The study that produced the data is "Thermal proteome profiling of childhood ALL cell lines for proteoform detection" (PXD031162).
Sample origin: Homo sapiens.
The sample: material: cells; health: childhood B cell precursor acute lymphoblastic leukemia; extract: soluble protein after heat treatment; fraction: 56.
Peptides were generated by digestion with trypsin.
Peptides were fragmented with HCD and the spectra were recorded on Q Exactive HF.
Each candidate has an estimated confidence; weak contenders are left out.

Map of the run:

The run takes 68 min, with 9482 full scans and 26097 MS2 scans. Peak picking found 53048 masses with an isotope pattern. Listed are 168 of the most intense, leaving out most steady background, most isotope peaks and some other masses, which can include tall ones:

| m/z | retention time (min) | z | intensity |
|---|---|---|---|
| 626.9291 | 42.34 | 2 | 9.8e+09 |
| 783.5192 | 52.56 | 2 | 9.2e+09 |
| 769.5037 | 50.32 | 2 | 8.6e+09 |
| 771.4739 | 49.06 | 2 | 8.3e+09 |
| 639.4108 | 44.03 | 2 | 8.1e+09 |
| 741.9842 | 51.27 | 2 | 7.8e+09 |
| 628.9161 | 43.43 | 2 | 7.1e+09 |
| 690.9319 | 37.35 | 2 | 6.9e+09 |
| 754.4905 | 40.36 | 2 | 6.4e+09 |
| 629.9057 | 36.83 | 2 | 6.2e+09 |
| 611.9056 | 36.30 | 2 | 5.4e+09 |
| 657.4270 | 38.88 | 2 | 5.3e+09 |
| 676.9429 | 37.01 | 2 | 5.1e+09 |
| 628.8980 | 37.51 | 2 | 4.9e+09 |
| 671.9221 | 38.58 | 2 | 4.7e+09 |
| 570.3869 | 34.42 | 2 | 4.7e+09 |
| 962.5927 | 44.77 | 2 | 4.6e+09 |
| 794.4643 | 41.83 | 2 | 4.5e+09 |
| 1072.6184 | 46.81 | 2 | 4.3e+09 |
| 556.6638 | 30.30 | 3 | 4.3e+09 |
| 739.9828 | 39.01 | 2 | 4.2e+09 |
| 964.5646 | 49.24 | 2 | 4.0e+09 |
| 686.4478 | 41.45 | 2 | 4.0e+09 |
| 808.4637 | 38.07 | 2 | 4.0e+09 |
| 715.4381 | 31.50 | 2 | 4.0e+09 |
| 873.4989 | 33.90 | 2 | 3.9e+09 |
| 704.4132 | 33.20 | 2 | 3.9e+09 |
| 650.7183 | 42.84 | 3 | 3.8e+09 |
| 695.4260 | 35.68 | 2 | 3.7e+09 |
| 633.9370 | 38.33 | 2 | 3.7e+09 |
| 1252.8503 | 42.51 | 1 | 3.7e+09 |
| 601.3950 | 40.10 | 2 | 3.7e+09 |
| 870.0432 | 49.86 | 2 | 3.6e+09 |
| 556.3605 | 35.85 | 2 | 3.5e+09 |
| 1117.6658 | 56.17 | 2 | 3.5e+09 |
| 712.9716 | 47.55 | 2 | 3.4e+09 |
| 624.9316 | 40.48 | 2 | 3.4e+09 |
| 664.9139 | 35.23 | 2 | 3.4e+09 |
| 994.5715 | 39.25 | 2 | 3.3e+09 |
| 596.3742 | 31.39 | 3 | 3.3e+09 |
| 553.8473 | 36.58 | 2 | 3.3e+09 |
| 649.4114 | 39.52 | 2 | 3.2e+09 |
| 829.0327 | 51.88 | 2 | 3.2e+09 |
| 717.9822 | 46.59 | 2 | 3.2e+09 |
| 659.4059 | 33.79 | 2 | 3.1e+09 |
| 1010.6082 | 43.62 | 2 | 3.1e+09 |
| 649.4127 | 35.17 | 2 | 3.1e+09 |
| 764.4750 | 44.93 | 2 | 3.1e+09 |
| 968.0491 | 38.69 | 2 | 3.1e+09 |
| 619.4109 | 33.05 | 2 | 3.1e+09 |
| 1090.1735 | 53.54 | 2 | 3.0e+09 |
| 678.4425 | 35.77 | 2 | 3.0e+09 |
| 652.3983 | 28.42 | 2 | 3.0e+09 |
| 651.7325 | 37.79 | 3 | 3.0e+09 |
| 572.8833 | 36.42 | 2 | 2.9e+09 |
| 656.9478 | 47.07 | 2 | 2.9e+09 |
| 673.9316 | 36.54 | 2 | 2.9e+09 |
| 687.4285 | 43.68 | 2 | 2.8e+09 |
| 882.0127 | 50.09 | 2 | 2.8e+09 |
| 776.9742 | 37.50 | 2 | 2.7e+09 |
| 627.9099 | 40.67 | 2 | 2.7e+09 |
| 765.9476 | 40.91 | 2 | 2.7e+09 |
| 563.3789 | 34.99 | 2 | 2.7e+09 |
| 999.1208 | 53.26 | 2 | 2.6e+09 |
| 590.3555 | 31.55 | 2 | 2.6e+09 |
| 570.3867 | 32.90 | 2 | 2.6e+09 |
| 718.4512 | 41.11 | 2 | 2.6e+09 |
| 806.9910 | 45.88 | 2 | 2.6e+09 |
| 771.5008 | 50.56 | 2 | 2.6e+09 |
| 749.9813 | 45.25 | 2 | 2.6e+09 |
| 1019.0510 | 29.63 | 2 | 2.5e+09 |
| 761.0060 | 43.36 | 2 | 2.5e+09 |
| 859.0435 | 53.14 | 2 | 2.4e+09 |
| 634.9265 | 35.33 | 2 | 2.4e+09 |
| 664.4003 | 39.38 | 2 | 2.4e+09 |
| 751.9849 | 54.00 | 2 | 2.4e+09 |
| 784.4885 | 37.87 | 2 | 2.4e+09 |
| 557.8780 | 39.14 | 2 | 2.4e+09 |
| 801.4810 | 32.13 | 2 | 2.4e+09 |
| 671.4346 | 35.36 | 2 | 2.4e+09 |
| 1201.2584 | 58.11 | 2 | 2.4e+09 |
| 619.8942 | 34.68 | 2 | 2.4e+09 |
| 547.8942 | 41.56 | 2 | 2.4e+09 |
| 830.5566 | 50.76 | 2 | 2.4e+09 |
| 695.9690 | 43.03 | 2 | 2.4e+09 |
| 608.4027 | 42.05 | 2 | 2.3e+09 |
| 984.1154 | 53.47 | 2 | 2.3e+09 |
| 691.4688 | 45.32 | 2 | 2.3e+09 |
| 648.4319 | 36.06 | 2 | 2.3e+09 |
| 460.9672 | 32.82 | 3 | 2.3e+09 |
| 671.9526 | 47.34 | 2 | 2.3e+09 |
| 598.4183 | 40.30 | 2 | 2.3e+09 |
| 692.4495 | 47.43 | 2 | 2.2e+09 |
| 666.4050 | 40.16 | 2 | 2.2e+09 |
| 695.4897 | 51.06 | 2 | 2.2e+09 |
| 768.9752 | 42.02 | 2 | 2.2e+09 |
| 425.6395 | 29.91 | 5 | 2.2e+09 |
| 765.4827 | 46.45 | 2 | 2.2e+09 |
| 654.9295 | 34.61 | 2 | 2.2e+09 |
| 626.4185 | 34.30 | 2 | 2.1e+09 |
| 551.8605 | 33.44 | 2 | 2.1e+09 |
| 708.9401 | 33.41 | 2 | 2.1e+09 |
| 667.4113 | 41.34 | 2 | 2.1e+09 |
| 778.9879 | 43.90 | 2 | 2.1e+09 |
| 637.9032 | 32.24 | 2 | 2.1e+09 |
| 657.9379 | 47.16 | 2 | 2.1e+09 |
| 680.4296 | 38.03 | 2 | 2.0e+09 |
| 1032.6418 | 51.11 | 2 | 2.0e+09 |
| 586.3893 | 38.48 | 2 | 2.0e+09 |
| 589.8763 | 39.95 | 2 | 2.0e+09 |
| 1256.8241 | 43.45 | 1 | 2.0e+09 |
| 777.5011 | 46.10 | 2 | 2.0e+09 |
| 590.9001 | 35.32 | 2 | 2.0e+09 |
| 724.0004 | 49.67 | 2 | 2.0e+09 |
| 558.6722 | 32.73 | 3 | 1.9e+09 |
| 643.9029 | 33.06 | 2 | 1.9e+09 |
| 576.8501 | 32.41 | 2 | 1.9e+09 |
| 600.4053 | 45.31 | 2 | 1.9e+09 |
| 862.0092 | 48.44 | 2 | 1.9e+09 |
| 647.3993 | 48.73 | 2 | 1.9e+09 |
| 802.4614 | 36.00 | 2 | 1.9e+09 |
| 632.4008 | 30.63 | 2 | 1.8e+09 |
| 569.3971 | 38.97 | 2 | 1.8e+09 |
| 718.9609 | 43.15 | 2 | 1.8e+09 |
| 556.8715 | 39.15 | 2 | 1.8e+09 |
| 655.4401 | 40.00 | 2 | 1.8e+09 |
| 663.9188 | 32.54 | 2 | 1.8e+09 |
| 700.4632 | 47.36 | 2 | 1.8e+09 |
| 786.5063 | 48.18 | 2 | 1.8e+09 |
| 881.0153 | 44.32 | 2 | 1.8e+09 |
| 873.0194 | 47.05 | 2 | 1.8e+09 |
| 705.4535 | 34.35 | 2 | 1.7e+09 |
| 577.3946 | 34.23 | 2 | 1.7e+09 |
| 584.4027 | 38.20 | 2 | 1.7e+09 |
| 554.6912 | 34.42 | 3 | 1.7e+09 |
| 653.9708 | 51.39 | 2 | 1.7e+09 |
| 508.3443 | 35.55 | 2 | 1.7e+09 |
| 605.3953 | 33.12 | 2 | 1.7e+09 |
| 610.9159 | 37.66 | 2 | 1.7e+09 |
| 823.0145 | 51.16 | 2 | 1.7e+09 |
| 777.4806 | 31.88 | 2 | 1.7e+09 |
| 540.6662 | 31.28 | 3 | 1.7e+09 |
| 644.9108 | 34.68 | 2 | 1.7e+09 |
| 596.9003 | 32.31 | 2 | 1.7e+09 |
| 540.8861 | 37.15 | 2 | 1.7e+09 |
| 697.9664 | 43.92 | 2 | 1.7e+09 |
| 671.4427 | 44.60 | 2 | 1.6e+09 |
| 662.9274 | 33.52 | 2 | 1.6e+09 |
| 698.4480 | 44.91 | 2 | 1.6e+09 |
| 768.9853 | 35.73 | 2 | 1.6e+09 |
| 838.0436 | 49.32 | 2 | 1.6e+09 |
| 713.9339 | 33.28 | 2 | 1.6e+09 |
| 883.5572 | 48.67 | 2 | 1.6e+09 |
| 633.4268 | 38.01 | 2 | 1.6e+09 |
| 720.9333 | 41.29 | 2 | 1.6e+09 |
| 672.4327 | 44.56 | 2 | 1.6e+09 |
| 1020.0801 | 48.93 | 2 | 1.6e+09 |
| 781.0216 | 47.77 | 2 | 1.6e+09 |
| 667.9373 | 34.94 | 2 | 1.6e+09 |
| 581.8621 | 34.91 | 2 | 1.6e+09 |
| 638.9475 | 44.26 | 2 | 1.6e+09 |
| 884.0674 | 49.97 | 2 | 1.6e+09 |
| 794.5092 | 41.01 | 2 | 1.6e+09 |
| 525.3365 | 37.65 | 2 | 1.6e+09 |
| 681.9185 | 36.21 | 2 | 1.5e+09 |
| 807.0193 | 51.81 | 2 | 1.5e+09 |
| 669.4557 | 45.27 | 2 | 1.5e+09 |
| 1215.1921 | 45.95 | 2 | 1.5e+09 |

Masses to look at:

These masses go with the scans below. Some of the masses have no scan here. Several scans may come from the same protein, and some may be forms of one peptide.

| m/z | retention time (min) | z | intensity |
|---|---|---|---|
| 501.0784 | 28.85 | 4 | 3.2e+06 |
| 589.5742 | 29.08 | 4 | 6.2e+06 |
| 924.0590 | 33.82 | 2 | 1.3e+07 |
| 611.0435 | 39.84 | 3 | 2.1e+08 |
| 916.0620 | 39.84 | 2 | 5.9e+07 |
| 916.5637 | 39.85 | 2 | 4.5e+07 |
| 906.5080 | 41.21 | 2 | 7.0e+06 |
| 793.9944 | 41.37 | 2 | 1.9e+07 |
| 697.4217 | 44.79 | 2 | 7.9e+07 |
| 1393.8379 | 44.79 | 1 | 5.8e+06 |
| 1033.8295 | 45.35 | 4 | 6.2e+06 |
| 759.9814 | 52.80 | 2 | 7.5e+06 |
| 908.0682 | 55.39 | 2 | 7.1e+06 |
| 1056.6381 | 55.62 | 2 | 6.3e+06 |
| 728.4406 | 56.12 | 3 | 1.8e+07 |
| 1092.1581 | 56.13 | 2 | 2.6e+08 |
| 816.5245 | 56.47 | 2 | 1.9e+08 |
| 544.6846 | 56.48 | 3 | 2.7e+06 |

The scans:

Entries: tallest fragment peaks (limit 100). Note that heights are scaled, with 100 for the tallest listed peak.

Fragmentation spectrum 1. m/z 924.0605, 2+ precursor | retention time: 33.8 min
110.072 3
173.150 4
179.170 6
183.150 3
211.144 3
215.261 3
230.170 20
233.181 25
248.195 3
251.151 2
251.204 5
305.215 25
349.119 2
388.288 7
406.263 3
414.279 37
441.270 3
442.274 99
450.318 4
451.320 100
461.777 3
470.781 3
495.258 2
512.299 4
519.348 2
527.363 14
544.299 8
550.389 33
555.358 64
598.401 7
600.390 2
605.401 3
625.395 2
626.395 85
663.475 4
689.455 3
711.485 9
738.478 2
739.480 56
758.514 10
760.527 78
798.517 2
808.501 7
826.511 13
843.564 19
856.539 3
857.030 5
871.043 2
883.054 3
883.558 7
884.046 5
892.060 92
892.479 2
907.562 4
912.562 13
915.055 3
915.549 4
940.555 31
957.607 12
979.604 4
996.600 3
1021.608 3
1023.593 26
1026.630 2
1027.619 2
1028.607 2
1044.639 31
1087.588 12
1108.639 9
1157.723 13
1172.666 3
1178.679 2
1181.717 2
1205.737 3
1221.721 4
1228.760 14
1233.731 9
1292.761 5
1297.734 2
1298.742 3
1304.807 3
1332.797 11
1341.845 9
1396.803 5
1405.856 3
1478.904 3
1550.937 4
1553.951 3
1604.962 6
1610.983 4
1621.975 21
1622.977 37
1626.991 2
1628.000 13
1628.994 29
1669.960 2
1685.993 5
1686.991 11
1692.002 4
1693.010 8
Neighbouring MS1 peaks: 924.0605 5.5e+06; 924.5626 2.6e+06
Proposed sequence: (tmtpro)-HLAISNM(ox)PLVK(tmtpro) - 0.99
Protein: Endoplasmic reticulum aminopeptidase 1 (ERAP1, Q9NZ08)
Annotation: 451.320 is y1 | 550.389 is y2 | 663.475 is y3 | 760.527 is y4 | 907.562 is y5 | 1021.608 is y6 | 1108.639 is y7 | 1221.721 is y8 | 1292.761 is y9 | 1405.856 is y10 | 442.274 is b1 | 555.358 is b2 | 626.395 is b3 | 739.480 is b4 | 826.511 is b5 | 940.555 is b6 | 470.781 is b6(2+) | 1087.588 is b7 | 544.299 is b7(2+) | 1297.734 is b9 | 1396.803 is b10 | 843.564 is y5-CH4SO | 957.607 is y6-CH4SO | 1044.639 is y7-CH4SO | 1157.723 is y8-CH4SO | 1228.760 is y9-CH4SO | 1341.845 is y10-CH4SO | 808.501 is b5-H2O | 461.777 is b6-H2O(2+) | 1023.593 is b7-CH4SO | 1233.731 is b9-CH4SO | 1332.797 is b10-CH4SO | 414.279 is a1 | 527.363 is a2 | 598.401 is a3 | 711.485 is a4 | 798.517 is a5 | 912.562 is a6 | 892.060 is parent-CH4SO(2+) | 915.055 is parent-H2O(2+) | 915.549 is parent-NH3(2+) | 183.150 is PL-CO internal | 211.144 is PL internal | 349.119 is SNM(ox) internal | 110.072 is immonium H | 305.215 is intact tag | 1298.742 is b9 isotope

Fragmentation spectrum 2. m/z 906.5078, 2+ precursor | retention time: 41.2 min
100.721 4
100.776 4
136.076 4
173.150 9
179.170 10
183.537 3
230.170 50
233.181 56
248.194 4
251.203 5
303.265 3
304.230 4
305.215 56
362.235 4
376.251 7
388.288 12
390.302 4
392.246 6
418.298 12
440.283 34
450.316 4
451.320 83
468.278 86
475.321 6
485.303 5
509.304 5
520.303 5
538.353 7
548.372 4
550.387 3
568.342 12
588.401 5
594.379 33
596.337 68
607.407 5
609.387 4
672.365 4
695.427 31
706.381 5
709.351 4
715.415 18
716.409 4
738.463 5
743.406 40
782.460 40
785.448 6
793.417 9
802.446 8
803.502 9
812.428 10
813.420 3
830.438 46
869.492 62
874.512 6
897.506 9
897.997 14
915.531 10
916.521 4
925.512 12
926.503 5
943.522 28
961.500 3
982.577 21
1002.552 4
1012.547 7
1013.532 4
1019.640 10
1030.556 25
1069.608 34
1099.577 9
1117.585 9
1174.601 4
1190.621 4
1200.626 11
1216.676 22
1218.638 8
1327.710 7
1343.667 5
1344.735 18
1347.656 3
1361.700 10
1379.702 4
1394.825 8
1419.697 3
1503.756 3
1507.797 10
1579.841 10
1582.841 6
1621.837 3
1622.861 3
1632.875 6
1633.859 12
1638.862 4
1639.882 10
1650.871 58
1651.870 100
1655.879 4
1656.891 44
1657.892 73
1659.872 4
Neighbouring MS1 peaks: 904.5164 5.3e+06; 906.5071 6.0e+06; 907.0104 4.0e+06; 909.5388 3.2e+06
Proposed sequence: (tmtpro)-YQFSLSSTE(me)K(tmtpro) - 0.90
Protein: Endoplasmic reticulum aminopeptidase 1 (ERAP1, Q9NZ08)
Annotation: 451.320 is y1 | 594.379 is y2 | 695.427 is y3 | 782.460 is y4 | 869.492 is y5 | 982.577 is y6 | 1069.608 is y7 | 1216.676 is y8 | 1344.735 is y9 | 468.278 is b1 | 596.337 is b2 | 743.406 is b3 | 830.438 is b4 | 943.522 is b5 | 1030.556 is b6 | 1117.585 is b7 | 1218.638 is b8 | 1361.700 is b9 | 1327.710 is y9-NH3 | 812.428 is b4-H2O | 925.512 is b5-H2O | 926.503 is b5-NH3 | 1012.547 is b6-H2O | 1013.532 is b6-NH3 | 1099.577 is b7-H2O | 1200.626 is b8-H2O | 440.283 is a1 | 568.342 is a2 | 715.415 is a3 | 802.446 is a4 | 915.531 is a5 | 897.506 is parent-H2O(2+) | 897.997 is parent-NH3(2+) | 136.076 is immonium Y | 305.215 is intact tag

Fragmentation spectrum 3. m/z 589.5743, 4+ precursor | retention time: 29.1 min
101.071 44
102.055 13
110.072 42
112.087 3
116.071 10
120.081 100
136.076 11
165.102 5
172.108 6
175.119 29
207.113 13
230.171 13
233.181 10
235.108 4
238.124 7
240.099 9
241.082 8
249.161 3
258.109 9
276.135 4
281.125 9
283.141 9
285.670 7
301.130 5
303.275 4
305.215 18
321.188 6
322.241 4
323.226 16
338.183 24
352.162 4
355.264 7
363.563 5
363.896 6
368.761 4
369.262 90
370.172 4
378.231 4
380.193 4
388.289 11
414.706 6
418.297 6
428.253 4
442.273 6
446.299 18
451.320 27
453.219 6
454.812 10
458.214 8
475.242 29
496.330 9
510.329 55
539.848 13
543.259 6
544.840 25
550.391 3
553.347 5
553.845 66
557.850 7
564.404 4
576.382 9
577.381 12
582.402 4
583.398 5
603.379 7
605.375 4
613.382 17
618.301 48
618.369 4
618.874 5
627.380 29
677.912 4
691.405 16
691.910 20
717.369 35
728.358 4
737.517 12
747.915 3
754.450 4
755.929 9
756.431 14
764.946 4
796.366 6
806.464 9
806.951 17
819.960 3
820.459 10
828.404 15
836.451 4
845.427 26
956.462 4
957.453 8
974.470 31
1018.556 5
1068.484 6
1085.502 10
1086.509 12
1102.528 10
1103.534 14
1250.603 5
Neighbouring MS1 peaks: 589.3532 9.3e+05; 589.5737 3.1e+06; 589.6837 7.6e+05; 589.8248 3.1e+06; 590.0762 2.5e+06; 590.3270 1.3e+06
Proposed sequence: (tmtpro)-K(tmtpro)PGQSFQEQVE(me)HYR - 0.90
Protein: U2 snRNP-associated SURP motif-containing protein (U2SURP, O15042)
Annotation: 175.119 is y1 | 338.183 is y2 | 475.242 is y3 | 238.124 is y3(2+) | 618.301 is y4 | 717.369 is y5 | 845.427 is y6 | 974.470 is y7 | 1102.528 is y8 | 737.517 is b1 | 369.262 is b1(2+) | 446.299 is b3(2+) | 510.329 is b4(2+) | 553.845 is b5(2+) | 627.380 is b6(2+) | 691.405 is b7(2+) | 755.929 is b8(2+) | 819.960 is b9(2+) | 458.214 is y3-NH3 | 828.404 is y6-NH3 | 414.706 is y6-NH3(2+) | 956.462 is y7-H2O | 957.453 is y7-NH3 | 1085.502 is y8-NH3 | 543.259 is y8-NH3(2+) | 544.840 is b5-H2O(2+) | 618.369 is b6-H2O(2+) | 207.113 is SF-CO internal | 235.108 is SF internal | 240.099 is QE-H2O internal | 258.109 is QE internal | 276.135 is FQ internal | 281.125 is E(me)H internal | 283.141 is PGQ internal | 301.130 is HY internal | 370.172 is PGQS internal | 380.193 is VE(me)H internal | 101.071 is immonium Q | 102.055 is immonium E | 110.072 is immonium H | 112.087 is immonium R-NH3 | 120.081 is immonium F | 136.076 is immonium Y | 305.215 is intact tag | 618.874 is b6-H2O(2+) isotope | 691.910 is b7(2+) isotope | 756.431 is b8(2+) isotope | 1086.509 is y8-NH3 isotope | 1103.534 is y8 isotope

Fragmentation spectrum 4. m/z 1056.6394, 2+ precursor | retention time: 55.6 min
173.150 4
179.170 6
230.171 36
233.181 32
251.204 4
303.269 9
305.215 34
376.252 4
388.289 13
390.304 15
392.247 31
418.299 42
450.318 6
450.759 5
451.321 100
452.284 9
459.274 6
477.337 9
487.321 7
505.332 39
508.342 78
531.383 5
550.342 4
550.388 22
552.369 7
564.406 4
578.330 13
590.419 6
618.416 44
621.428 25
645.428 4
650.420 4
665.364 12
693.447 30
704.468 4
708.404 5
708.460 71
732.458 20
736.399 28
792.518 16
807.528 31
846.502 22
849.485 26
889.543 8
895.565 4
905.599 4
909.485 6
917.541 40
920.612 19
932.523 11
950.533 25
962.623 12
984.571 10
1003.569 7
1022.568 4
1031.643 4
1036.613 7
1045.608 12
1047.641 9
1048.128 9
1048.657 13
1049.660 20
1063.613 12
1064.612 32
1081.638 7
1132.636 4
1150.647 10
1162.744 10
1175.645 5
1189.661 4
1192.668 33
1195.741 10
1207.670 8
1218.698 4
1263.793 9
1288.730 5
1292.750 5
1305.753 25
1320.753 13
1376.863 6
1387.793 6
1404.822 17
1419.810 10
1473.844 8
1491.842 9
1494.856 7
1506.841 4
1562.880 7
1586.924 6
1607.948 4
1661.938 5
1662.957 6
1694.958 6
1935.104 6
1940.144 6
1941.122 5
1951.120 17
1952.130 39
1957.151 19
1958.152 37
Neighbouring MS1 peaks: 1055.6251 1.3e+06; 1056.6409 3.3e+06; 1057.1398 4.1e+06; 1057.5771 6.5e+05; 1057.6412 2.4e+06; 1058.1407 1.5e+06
Proposed sequence: (tmtpro)-SLINNAFQLVSIGK(tmtpro) - 0.99
Protein: Endoplasmic reticulum aminopeptidase 1 (ERAP1, Q9NZ08)
Annotation: 451.321 is y1 | 508.342 is y2 | 621.428 is y3 | 708.460 is y4 | 807.528 is y5 | 920.612 is y6 | 1195.741 is y8 | 1494.856 is y11 | 1607.948 is y12 | 392.247 is b1 | 505.332 is b2 | 618.416 is b3 | 732.458 is b4 | 846.502 is b5 | 917.541 is b6 | 1064.612 is b7 | 1192.668 is b8 | 1305.753 is b9 | 1404.822 is b10 | 1491.842 is b11 | 1031.643 is y7-NH3 | 487.321 is b2-H2O | 1175.645 is b8-NH3 | 1288.730 is b9-NH3 | 1387.793 is b10-NH3 | 1473.844 is b11-H2O | 1586.924 is b12-H2O | 477.337 is a2 | 590.419 is a3 | 704.468 is a4 | 889.543 is a6 | 1036.613 is a7 | 1047.641 is parent-H2O(2+) | 1048.128 is parent-NH3(2+) | 305.215 is intact tag

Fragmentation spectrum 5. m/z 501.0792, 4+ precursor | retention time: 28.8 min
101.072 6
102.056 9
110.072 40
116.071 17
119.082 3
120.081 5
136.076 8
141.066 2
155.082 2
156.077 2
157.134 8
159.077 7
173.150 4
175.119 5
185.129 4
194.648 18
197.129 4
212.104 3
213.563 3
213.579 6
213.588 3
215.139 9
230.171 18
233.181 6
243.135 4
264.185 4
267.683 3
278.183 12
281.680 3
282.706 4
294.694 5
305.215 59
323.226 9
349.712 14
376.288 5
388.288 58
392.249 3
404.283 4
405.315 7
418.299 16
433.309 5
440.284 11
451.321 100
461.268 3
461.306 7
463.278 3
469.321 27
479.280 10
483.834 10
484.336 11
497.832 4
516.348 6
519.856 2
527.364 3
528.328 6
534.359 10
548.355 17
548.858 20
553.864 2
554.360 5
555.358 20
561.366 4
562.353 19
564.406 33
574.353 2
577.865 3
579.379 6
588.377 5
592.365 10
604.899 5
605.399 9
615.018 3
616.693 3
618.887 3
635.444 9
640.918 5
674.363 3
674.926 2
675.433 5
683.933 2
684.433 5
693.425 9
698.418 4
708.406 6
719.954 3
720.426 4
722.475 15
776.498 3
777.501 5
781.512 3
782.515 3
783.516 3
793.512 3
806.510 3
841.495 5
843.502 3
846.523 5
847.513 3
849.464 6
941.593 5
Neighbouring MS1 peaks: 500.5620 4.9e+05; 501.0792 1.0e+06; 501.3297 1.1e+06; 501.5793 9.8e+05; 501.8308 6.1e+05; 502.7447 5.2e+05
Proposed sequence: TK(tmtpro)K(tmtpro)ELASALK(tmtpro) - 0.99
Protein: Annexin A2 (ANXA2, P07355) (or a close relative)
Annotation: 451.321 is y1 | 564.406 is y2 | 282.706 is y2(2+) | 635.444 is y3 | 722.475 is y4 | 793.512 is y5 | 534.359 is b2 | 267.683 is b2(2+) | 483.834 is b3(2+) | 548.355 is b4(2+) | 604.899 is b5(2+) | 683.933 is b7(2+) | 433.309 is y1-H2O | 516.348 is b2-H2O | 674.926 is b7-H2O(2+) | 675.433 is K(tmtpro)EL internal | 102.056 is immonium E | 305.215 is intact tag | 484.336 is b3(2+) isotope | 548.858 is b4(2+) isotope

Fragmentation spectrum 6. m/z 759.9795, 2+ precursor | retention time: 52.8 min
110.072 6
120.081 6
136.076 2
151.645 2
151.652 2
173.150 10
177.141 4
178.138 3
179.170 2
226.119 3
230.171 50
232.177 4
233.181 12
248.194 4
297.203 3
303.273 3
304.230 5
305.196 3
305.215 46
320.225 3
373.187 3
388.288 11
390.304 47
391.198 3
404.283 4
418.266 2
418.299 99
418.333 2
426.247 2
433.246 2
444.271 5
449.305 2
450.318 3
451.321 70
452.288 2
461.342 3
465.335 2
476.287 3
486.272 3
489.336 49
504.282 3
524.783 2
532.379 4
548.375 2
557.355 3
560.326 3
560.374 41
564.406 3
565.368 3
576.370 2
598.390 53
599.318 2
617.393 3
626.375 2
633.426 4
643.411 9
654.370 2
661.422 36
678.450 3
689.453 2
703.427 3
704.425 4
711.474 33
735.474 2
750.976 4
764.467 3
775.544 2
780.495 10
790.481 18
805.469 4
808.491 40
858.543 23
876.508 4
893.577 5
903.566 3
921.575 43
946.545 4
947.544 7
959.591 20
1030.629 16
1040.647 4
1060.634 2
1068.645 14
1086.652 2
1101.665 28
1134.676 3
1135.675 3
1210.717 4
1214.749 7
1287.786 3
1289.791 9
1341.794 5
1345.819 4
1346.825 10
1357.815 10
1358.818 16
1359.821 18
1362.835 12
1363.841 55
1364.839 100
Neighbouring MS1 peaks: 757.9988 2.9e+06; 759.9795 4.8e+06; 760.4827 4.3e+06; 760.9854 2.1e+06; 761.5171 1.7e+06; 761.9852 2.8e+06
Proposed sequence: (tmtpro)-IAATFLFK(tmtpro) - 0.99
Protein: Isopentenyl-diphosphate Delta-isomerase 1 (IDI1, Q13907)
Annotation: 451.321 is y1 | 598.390 is y2 | 711.474 is y3 | 858.543 is y4 | 959.591 is y5 | 1030.629 is y6 | 1101.665 is y7 | 418.299 is b1 | 489.336 is b2 | 560.374 is b3 | 661.422 is b4 | 808.491 is b5 | 921.575 is b6 | 1068.645 is b7 | 643.411 is b4-H2O | 790.481 is b5-H2O | 903.566 is b6-H2O | 390.304 is a1 | 461.342 is a2 | 532.379 is a3 | 633.426 is a4 | 780.495 is a5 | 893.577 is a6 | 1040.647 is a7 | 750.976 is parent-H2O(2+) | 391.198 is AATF internal | 433.246 is ATFL internal | 120.081 is immonium F | 305.215 is intact tag

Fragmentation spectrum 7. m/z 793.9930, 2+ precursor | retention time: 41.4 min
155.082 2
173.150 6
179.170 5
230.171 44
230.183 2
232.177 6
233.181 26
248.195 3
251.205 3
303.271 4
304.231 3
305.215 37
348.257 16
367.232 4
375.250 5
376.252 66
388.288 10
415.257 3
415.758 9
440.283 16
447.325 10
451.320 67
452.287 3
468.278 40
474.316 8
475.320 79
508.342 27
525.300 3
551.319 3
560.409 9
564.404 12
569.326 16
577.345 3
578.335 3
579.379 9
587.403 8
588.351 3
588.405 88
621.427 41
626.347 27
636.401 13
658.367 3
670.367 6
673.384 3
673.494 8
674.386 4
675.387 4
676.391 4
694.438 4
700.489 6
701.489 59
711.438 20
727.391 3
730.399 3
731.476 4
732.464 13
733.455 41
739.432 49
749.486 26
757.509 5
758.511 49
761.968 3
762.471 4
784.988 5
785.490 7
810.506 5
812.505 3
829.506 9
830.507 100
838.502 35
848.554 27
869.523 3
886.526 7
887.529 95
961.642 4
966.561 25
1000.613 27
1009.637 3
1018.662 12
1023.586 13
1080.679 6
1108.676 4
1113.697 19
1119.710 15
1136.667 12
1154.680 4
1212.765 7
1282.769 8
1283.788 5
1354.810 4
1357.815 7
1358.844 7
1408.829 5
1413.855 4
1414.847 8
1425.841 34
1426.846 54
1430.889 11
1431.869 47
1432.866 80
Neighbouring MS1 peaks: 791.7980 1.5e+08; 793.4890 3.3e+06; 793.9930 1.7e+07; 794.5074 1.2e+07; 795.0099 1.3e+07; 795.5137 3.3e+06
Proposed sequence: (tmtpro)-YTGIVQGLK(tmtpro) - 0.99
Protein: Importin subunit beta-1 (KPNB1, Q14974)
Annotation: 451.320 is y1 | 564.404 is y2 | 621.427 is y3 | 749.486 is y4 | 375.250 is y4(2+) | 848.554 is y5 | 961.642 is y6 | 1018.662 is y7 | 1119.710 is y8 | 468.278 is b1 | 569.326 is b2 | 626.347 is b3 | 739.432 is b4 | 838.502 is b5 | 966.561 is b6 | 1023.586 is b7 | 1136.667 is b8 | 731.476 is y4-H2O | 732.464 is y4-NH3 | 551.319 is b2-H2O | 440.283 is a1 | 711.438 is a4 | 810.506 is a5 | 1108.676 is a8 | 784.988 is parent-H2O(2+) | 305.215 is intact tag | 785.490 is parent-H2O(2+) isotope

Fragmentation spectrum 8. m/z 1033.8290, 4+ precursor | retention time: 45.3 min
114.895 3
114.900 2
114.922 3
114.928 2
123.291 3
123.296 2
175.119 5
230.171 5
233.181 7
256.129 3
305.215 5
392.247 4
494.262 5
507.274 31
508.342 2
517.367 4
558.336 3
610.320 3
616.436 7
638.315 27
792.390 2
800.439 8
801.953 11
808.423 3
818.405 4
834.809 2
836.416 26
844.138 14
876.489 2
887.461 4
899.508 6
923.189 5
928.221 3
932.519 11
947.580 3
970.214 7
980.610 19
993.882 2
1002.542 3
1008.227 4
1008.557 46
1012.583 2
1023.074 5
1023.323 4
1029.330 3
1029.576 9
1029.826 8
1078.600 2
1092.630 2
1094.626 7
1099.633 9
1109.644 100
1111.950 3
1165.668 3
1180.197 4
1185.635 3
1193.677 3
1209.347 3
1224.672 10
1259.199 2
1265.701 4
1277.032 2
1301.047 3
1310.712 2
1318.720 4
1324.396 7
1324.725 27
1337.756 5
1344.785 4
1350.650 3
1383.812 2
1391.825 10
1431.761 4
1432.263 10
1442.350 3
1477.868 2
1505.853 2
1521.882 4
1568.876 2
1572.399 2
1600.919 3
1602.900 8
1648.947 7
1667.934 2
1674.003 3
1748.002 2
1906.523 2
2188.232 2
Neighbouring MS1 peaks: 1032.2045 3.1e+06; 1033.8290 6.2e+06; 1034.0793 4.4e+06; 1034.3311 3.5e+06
Proposed sequence: (tmtpro)-SDMPTPGTSATPGLRPGLGK(tmtpro)PPAIDPLVNQAAAGLR - 0.99
Protein: Transducin-like enhancer protein 1 (TLE1, Q04724)
Annotation: 175.119 is y1 | 558.336 is y6 | 800.439 is y8 | 899.508 is y9 | 1012.583 is y10 | 1109.644 is y11 | 1224.672 is y12 | 1337.756 is y13 | 1505.853 is y15 | 1602.900 is y16 | 801.953 is y16(2+) | 1180.197 is y21(2+) | 1391.825 is y25(2+) | 928.221 is y25(3+) | 1442.350 is y26(2+) | 1477.868 is y27(2+) | 1648.947 is y31(2+) | 1099.633 is y31(3+) | 1748.002 is y33(2+) | 1165.668 is y33(3+) | 1209.347 is y34(3+) | 392.247 is b1 | 507.274 is b2 | 638.315 is b3 | 836.416 is b5 | 1350.650 is b11 | 887.461 is b15(2+) | 1265.701 is b20(2+) | 844.138 is b20(3+) | 876.489 is b21(3+) | 932.519 is b23(3+) | 970.214 is b24(3+) | 1008.557 is b25(3+) | 1078.600 is b27(3+) | 818.405 is b5-H2O | 610.320 is a3 | 808.423 is a5 | 1029.330 is parent-H2O(4+) | 1029.576 is parent-NH3(4+) | 256.129 is TPG internal | 494.262 is PPAID internal | 305.215 is intact tag | 1029.826 is parent-NH3(4+) isotope

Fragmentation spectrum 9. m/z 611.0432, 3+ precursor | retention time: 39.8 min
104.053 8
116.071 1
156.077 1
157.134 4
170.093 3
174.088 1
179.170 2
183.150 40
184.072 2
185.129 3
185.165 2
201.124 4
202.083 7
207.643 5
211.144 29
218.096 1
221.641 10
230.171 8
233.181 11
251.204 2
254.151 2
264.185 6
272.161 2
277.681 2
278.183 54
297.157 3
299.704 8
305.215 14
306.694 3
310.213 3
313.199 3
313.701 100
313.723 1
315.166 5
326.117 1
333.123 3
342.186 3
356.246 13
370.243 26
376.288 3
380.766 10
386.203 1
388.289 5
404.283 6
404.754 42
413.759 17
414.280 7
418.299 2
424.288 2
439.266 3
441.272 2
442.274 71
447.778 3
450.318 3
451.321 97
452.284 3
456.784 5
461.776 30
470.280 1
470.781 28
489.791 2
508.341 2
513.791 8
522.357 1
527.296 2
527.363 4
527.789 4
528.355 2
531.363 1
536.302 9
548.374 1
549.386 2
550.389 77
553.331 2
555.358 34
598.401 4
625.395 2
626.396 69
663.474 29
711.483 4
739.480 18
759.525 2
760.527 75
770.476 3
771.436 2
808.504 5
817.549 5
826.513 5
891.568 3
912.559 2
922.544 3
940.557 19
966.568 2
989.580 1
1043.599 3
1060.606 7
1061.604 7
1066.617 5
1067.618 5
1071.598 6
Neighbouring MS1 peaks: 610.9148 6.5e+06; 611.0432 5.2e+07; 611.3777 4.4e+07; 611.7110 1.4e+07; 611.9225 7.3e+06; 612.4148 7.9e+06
Compared with scan 1, this peptide measures about 16.00 Da lighter. The peaks in common include scan 1's b4, b5, b6, b6(2+), y1, y2, y3 and y4. Shifted by that mass, divided by the ion's charge: that scan's b7 to 1071.598, b7(2+) to 536.302, y5 to 891.568.
Proposed sequence: (tmtpro)-HLAISNMPLVK(tmtpro) - 0.99
Protein: Endoplasmic reticulum aminopeptidase 1 (ERAP1, Q9NZ08)
Annotation: 451.321 is y1 | 550.389 is y2 | 663.474 is y3 | 760.527 is y4 | 380.766 is y4(2+) | 891.568 is y5 | 442.274 is b1 | 221.641 is b1(2+) | 555.358 is b2 | 278.183 is b2(2+) | 626.396 is b3 | 313.701 is b3(2+) | 739.480 is b4 | 370.243 is b4(2+) | 826.513 is b5 | 413.759 is b5(2+) | 940.557 is b6 | 470.781 is b6(2+) | 1071.598 is b7 | 536.302 is b7(2+) | 808.504 is b5-H2O | 404.754 is b5-H2O(2+) | 922.544 is b6-H2O | 461.776 is b6-H2O(2+) | 527.296 is b7-H2O(2+) | 527.789 is b7-NH3(2+) | 414.280 is a1 | 527.363 is a2 | 598.401 is a3 | 711.483 is a4 | 912.559 is a6 | 1043.599 is a7 | 157.134 is LA-CO internal | 174.088 is SN-CO internal | 183.150 is PL-CO internal | 184.072 is SN-H2O internal | 185.129 is LA internal | 201.124 is IS internal | 202.083 is SN internal | 211.144 is PL internal | 254.151 is AIS-H2O internal | 272.161 is AIS internal | 297.157 is ISN-H2O internal | 310.213 is PLV internal | 315.166 is ISN internal | 333.123 is SNM internal | 342.186 is MPL internal | 386.203 is AISN internal | 104.053 is immonium M | 305.215 is intact tag

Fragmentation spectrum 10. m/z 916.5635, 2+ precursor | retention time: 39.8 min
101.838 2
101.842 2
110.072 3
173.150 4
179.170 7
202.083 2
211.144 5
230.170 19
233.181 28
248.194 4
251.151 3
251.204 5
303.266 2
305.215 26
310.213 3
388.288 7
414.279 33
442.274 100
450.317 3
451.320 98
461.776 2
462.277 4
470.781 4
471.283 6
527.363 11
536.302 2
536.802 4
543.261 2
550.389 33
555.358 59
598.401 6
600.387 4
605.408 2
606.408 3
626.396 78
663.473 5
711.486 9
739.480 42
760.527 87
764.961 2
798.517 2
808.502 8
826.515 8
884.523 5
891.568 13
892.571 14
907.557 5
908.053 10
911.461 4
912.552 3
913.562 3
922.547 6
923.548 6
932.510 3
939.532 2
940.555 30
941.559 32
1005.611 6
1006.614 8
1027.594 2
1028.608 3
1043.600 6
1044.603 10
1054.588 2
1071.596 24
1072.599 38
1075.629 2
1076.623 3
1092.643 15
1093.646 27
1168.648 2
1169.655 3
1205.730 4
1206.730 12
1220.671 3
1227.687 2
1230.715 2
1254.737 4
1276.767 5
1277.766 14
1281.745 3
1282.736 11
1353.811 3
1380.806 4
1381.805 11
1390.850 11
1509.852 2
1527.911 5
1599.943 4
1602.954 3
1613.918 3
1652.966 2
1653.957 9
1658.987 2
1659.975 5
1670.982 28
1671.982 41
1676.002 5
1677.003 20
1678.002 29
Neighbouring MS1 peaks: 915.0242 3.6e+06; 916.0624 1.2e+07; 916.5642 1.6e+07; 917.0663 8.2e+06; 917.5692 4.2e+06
Proposed sequence: (tmtpro)-HLAISNMPLVK(tmtpro) at M+1 - 0.99
Protein: Endoplasmic reticulum aminopeptidase 1 (ERAP1, Q9NZ08)
Annotation: 451.320 is y1 | 550.389 is y2 | 663.473 is y3 | 760.527 is y4 | 891.568 is y5 | 1005.611 is y6 | 1092.643 is y7 | 1205.730 is y8 | 1276.767 is y9 | 442.274 is b1 | 555.358 is b2 | 626.396 is b3 | 739.480 is b4 | 826.515 is b5 | 940.555 is b6 | 470.781 is b6(2+) | 1071.596 is b7 | 536.302 is b7(2+) | 1168.648 is b8 | 1380.806 is b10 | 808.502 is b5-H2O | 922.547 is b6-H2O | 461.776 is b6-H2O(2+) | 414.279 is a1 | 527.363 is a2 | 598.401 is a3 | 711.486 is a4 | 798.517 is a5 | 1043.600 is a7 | 907.557 is parent-NH3(2+) | 202.083 is SN internal | 211.144 is PL internal | 310.213 is PLV internal | 110.072 is immonium H | 305.215 is intact tag | 462.277 is b6-H2O(2+) isotope | 471.283 is b6(2+) isotope | 536.802 is b7(2+) isotope | 892.571 is y5 isotope | 908.053 is parent-NH3(2+) isotope | 923.548 is b6-H2O isotope | 941.559 is b6 isotope | 1006.614 is y6 isotope | 1044.603 is a7 isotope | 1072.599 is b7 isotope | 1093.646 is y7 isotope | 1169.655 is b8 isotope | 1206.730 is y8 isotope | 1277.766 is y9 isotope | 1381.805 is b10 isotope

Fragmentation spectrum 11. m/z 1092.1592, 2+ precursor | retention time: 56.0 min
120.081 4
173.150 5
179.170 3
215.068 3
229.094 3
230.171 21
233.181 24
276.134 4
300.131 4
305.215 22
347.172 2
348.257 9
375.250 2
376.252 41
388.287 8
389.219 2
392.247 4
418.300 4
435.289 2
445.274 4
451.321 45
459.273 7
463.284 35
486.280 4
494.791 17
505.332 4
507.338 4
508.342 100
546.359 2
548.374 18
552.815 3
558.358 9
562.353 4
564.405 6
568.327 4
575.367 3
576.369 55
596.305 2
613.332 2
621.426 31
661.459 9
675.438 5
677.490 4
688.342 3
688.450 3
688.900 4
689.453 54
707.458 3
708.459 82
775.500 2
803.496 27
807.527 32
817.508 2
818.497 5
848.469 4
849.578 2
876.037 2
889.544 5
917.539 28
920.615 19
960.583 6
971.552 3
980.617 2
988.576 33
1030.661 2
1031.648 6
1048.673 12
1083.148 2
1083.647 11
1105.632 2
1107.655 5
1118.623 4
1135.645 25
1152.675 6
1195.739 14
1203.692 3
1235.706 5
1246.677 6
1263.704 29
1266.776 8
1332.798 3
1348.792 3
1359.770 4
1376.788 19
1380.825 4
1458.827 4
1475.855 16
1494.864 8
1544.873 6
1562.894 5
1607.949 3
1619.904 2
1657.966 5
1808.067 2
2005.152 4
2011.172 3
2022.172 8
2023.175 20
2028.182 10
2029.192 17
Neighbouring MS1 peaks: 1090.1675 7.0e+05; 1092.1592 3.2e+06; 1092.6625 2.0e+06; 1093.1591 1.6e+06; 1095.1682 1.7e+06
Relative to scan 4, this peptide measures about 71.04 Da heavier. Shared peaks include scan 4's y2, y3, y4, y5, y6, y8, y11 and y12. Shifted by that mass: scan 4's b1 to 463.284 (b2 here), b2 to 576.369 (b3 here), b3 to 689.453 (b4 here), b4 to 803.496 (b5 here), b5 to 917.539 (b6 here).
Proposed sequence: (tmtpro)-ASLINNAFQLVSIGK(tmtpro) - 0.99
Protein: Endoplasmic reticulum aminopeptidase 1 (ERAP1, Q9NZ08)
Annotation: 451.321 is y1 | 508.342 is y2 | 621.426 is y3 | 708.459 is y4 | 807.527 is y5 | 920.615 is y6 | 1048.673 is y7 | 1195.739 is y8 | 1266.776 is y9 | 1380.825 is y10 | 1494.864 is y11 | 1607.949 is y12 | 1808.067 is y14 | 376.252 is b1 | 463.284 is b2 | 576.369 is b3 | 689.453 is b4 | 803.496 is b5 | 917.539 is b6 | 988.576 is b7 | 1135.645 is b8 | 1263.704 is b9 | 1376.788 is b10 | 1475.855 is b11 | 1562.894 is b12 | 1030.661 is y7-H2O | 1031.648 is y7-NH3 | 445.274 is b2-H2O | 558.358 is b3-H2O | 971.552 is b7-NH3 | 1118.623 is b8-NH3 | 1246.677 is b9-NH3 | 1359.770 is b10-NH3 | 1458.827 is b11-NH3 | 1544.873 is b12-H2O | 1657.966 is b13-H2O | 348.257 is a1 | 435.289 is a2 | 548.374 is a3 | 661.459 is a4 | 775.500 is a5 | 889.544 is a6 | 960.583 is a7 | 1107.655 is a8 | 1235.706 is a9 | 1348.792 is a10 | 1083.148 is parent-H2O(2+) | 1083.647 is parent-NH3(2+) | 229.094 is NN internal | 276.134 is FQ internal | 300.131 is NNA internal | 347.172 is AFQ internal | 389.219 is FQL internal | 120.081 is immonium F | 305.215 is intact tag

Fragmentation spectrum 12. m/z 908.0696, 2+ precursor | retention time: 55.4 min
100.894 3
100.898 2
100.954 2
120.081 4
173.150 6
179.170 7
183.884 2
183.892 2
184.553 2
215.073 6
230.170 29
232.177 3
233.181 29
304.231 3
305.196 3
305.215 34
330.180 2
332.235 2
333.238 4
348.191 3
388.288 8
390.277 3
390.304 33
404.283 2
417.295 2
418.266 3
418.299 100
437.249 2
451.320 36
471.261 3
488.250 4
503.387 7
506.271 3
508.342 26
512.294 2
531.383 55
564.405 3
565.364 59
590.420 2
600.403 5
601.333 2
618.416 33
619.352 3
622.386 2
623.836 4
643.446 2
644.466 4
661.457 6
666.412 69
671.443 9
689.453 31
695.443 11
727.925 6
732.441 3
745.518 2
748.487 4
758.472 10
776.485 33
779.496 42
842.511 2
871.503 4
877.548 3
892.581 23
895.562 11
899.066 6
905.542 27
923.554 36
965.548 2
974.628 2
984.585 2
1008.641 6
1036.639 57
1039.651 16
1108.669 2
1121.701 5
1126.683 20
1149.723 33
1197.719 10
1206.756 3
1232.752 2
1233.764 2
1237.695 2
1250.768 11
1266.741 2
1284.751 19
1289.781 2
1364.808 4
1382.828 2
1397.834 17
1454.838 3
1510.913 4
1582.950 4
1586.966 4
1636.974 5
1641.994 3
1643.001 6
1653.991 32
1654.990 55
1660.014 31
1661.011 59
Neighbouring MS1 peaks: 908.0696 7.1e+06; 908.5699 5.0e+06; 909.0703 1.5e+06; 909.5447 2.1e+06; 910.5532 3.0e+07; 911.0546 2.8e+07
Proposed sequence: (tmtpro)-LLSASFLLTGGK(tmtpro) - 0.99
Protein: Huntingtin (HTT, P42858)
Annotation: 451.320 is y1 | 508.342 is y2 | 565.364 is y3 | 666.412 is y4 | 779.496 is y5 | 892.581 is y6 | 1039.651 is y7 | 1126.683 is y8 | 1197.719 is y9 | 1284.751 is y10 | 1397.834 is y11 | 418.299 is b1 | 531.383 is b2 | 618.416 is b3 | 689.453 is b4 | 776.485 is b5 | 923.554 is b6 | 1036.639 is b7 | 1149.723 is b8 | 1250.768 is b9 | 1364.808 is b11 | 1108.669 is y8-H2O | 1266.741 is y10-H2O | 600.403 is b3-H2O | 671.443 is b4-H2O | 758.472 is b5-H2O | 905.542 is b6-H2O | 1232.752 is b9-H2O | 1289.781 is b10-H2O | 390.304 is a1 | 503.387 is a2 | 590.420 is a3 | 661.457 is a4 | 748.487 is a5 | 895.562 is a6 | 1008.641 is a7 | 899.066 is parent-H2O(2+) | 330.180 is SFL-H2O internal | 348.191 is SFL internal | 120.081 is immonium F | 305.215 is intact tag | 1233.764 is b9-H2O isotope
Another precursor seems to contribute: (tmtpro)-LLLTTQFPFK(tmtpro)/2 at m/z 908.57, with 644.466 is b3 | 695.443 is y3 | 745.518 is b4 | 842.511 is y4 | 974.628 is b6

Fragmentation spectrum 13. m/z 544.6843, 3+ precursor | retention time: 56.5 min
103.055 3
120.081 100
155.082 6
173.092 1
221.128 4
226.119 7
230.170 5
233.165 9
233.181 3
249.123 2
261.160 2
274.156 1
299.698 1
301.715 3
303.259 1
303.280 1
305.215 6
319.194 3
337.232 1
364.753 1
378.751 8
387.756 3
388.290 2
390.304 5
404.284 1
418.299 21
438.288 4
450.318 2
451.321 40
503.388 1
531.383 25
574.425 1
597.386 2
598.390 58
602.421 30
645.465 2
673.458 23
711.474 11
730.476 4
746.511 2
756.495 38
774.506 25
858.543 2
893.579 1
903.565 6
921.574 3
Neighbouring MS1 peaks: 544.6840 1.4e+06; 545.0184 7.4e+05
Relative to scan 6, the neutral mass is about 113.09 Da heavier. Shared peaks include that scan's b1, y1, y2, y3 and y4. Moved by the same mass: scan 6's b2 to 602.421 (b3 here), b3 to 673.458 (b4 here), b4 to 774.506 (b5 here), b5 to 921.574 (b6 here).
Proposed sequence: (tmtpro)-IIAATFLFK(tmtpro) - 0.99
Protein: Isopentenyl-diphosphate Delta-isomerase 1 (IDI1, Q13907)
Annotation: 451.321 is y1 | 598.390 is y2 | 299.698 is y2(2+) | 711.474 is y3 | 858.543 is y4 | 418.299 is b1 | 531.383 is b2 | 602.421 is b3 | 673.458 is b4 | 774.506 is b5 | 921.574 is b6 | 756.495 is b5-H2O | 903.565 is b6-H2O | 390.304 is a1 | 503.388 is a2 | 574.425 is a3 | 645.465 is a4 | 746.511 is a5 | 893.579 is a6 | 155.082 is AT-H2O internal | 173.092 is AT internal | 221.128 is TF-CO internal | 233.165 is FL-CO internal | 249.123 is TF internal | 261.160 is FL internal | 120.081 is immonium F | 305.215 is intact tag

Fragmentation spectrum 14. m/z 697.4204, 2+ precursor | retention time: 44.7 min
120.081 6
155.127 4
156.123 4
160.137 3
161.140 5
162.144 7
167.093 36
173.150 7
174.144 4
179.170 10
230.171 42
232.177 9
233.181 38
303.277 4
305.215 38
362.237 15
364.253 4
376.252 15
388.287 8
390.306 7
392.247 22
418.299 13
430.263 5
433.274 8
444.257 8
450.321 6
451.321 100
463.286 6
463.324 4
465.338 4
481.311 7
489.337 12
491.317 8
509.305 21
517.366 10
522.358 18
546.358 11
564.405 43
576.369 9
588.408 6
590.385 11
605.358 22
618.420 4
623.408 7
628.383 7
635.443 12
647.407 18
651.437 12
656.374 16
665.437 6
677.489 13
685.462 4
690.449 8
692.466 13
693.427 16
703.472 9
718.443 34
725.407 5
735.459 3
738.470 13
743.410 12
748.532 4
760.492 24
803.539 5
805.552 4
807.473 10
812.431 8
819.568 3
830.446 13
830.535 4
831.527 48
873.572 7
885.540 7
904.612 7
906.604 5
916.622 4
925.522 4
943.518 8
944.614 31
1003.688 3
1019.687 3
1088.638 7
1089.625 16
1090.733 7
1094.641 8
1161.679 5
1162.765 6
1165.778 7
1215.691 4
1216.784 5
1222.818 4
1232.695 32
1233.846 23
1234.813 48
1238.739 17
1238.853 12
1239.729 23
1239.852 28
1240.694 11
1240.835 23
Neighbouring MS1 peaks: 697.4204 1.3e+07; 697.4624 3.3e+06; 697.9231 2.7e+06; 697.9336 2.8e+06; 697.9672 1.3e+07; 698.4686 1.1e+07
Proposed sequence: (tmtpro)-GFFSSLK(tmtpro) - 0.99
Protein: Endoplasmic reticulum aminopeptidase 1 (ERAP1, Q9NZ08)
Annotation: 451.321 is y1 | 564.405 is y2 | 651.437 is y3 | 738.470 is y4 | 885.540 is y5 | 362.237 is b1 | 509.305 is b2 | 656.374 is b3 | 743.410 is b4 | 830.446 is b5 | 943.518 is b6 | 812.431 is b5-H2O | 481.311 is a2 | 628.383 is a3 | 120.081 is immonium F | 305.215 is intact tag

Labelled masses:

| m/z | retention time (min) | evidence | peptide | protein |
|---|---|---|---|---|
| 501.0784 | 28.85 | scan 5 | TK(tmtpro)K(tmtpro)ELASALK(tmtpro) | ANXA2 (or a close relative) |
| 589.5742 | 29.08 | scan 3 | (tmtpro)-K(tmtpro)PGQSFQEQVE(me)HYR | U2SURP |
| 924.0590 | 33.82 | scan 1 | (tmtpro)-HLAISNM(ox)PLVK(tmtpro) | ERAP1 |
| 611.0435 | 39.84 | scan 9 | (tmtpro)-HLAISNMPLVK(tmtpro) | ERAP1 |
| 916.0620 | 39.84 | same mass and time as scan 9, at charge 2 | (tmtpro)-HLAISNMPLVK(tmtpro) | ERAP1 |
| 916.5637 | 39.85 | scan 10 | (tmtpro)-HLAISNMPLVK(tmtpro) at M+1 | ERAP1 |
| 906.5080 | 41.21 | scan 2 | (tmtpro)-YQFSLSSTE(me)K(tmtpro) | ERAP1 |
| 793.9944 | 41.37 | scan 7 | (tmtpro)-YTGIVQGLK(tmtpro) | KPNB1 |
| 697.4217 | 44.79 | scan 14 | (tmtpro)-GFFSSLK(tmtpro) | ERAP1 |
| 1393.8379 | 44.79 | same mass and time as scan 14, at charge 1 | (tmtpro)-GFFSSLK(tmtpro) | ERAP1 |
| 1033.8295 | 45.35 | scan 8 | (tmtpro)-SDMPTPGTSATPGLRPGLGK(tmtpro)PPAIDPLVNQAAAGLR | TLE1 |
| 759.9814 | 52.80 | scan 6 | (tmtpro)-IAATFLFK(tmtpro) | IDI1 |
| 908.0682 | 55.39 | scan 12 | (tmtpro)-LLSASFLLTGGK(tmtpro) | HTT |
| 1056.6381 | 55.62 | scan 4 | (tmtpro)-SLINNAFQLVSIGK(tmtpro) | ERAP1 |
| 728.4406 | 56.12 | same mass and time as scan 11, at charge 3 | (tmtpro)-ASLINNAFQLVSIGK(tmtpro) | ERAP1 |
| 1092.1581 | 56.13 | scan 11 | (tmtpro)-ASLINNAFQLVSIGK(tmtpro) | ERAP1 |
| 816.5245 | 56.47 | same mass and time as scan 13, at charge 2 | (tmtpro)-IIAATFLFK(tmtpro) | IDI1 |
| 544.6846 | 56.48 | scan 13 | (tmtpro)-IIAATFLFK(tmtpro) | IDI1 |

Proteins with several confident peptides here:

- Scans 1, 2, 4, 9, 10, 11 and 14: 5 peptides of Endoplasmic reticulum aminopeptidase 1 (ERAP1, Q9NZ08). These scans cover residues 213-223, 637-651, 789-798 and 893-899 of its 941 residues.
- Scans 6 and 13: 2 peptides of Isopentenyl-diphosphate Delta-isomerase 1 (IDI1, Q13907). These scans cover residues 199-207 of its 227 residues.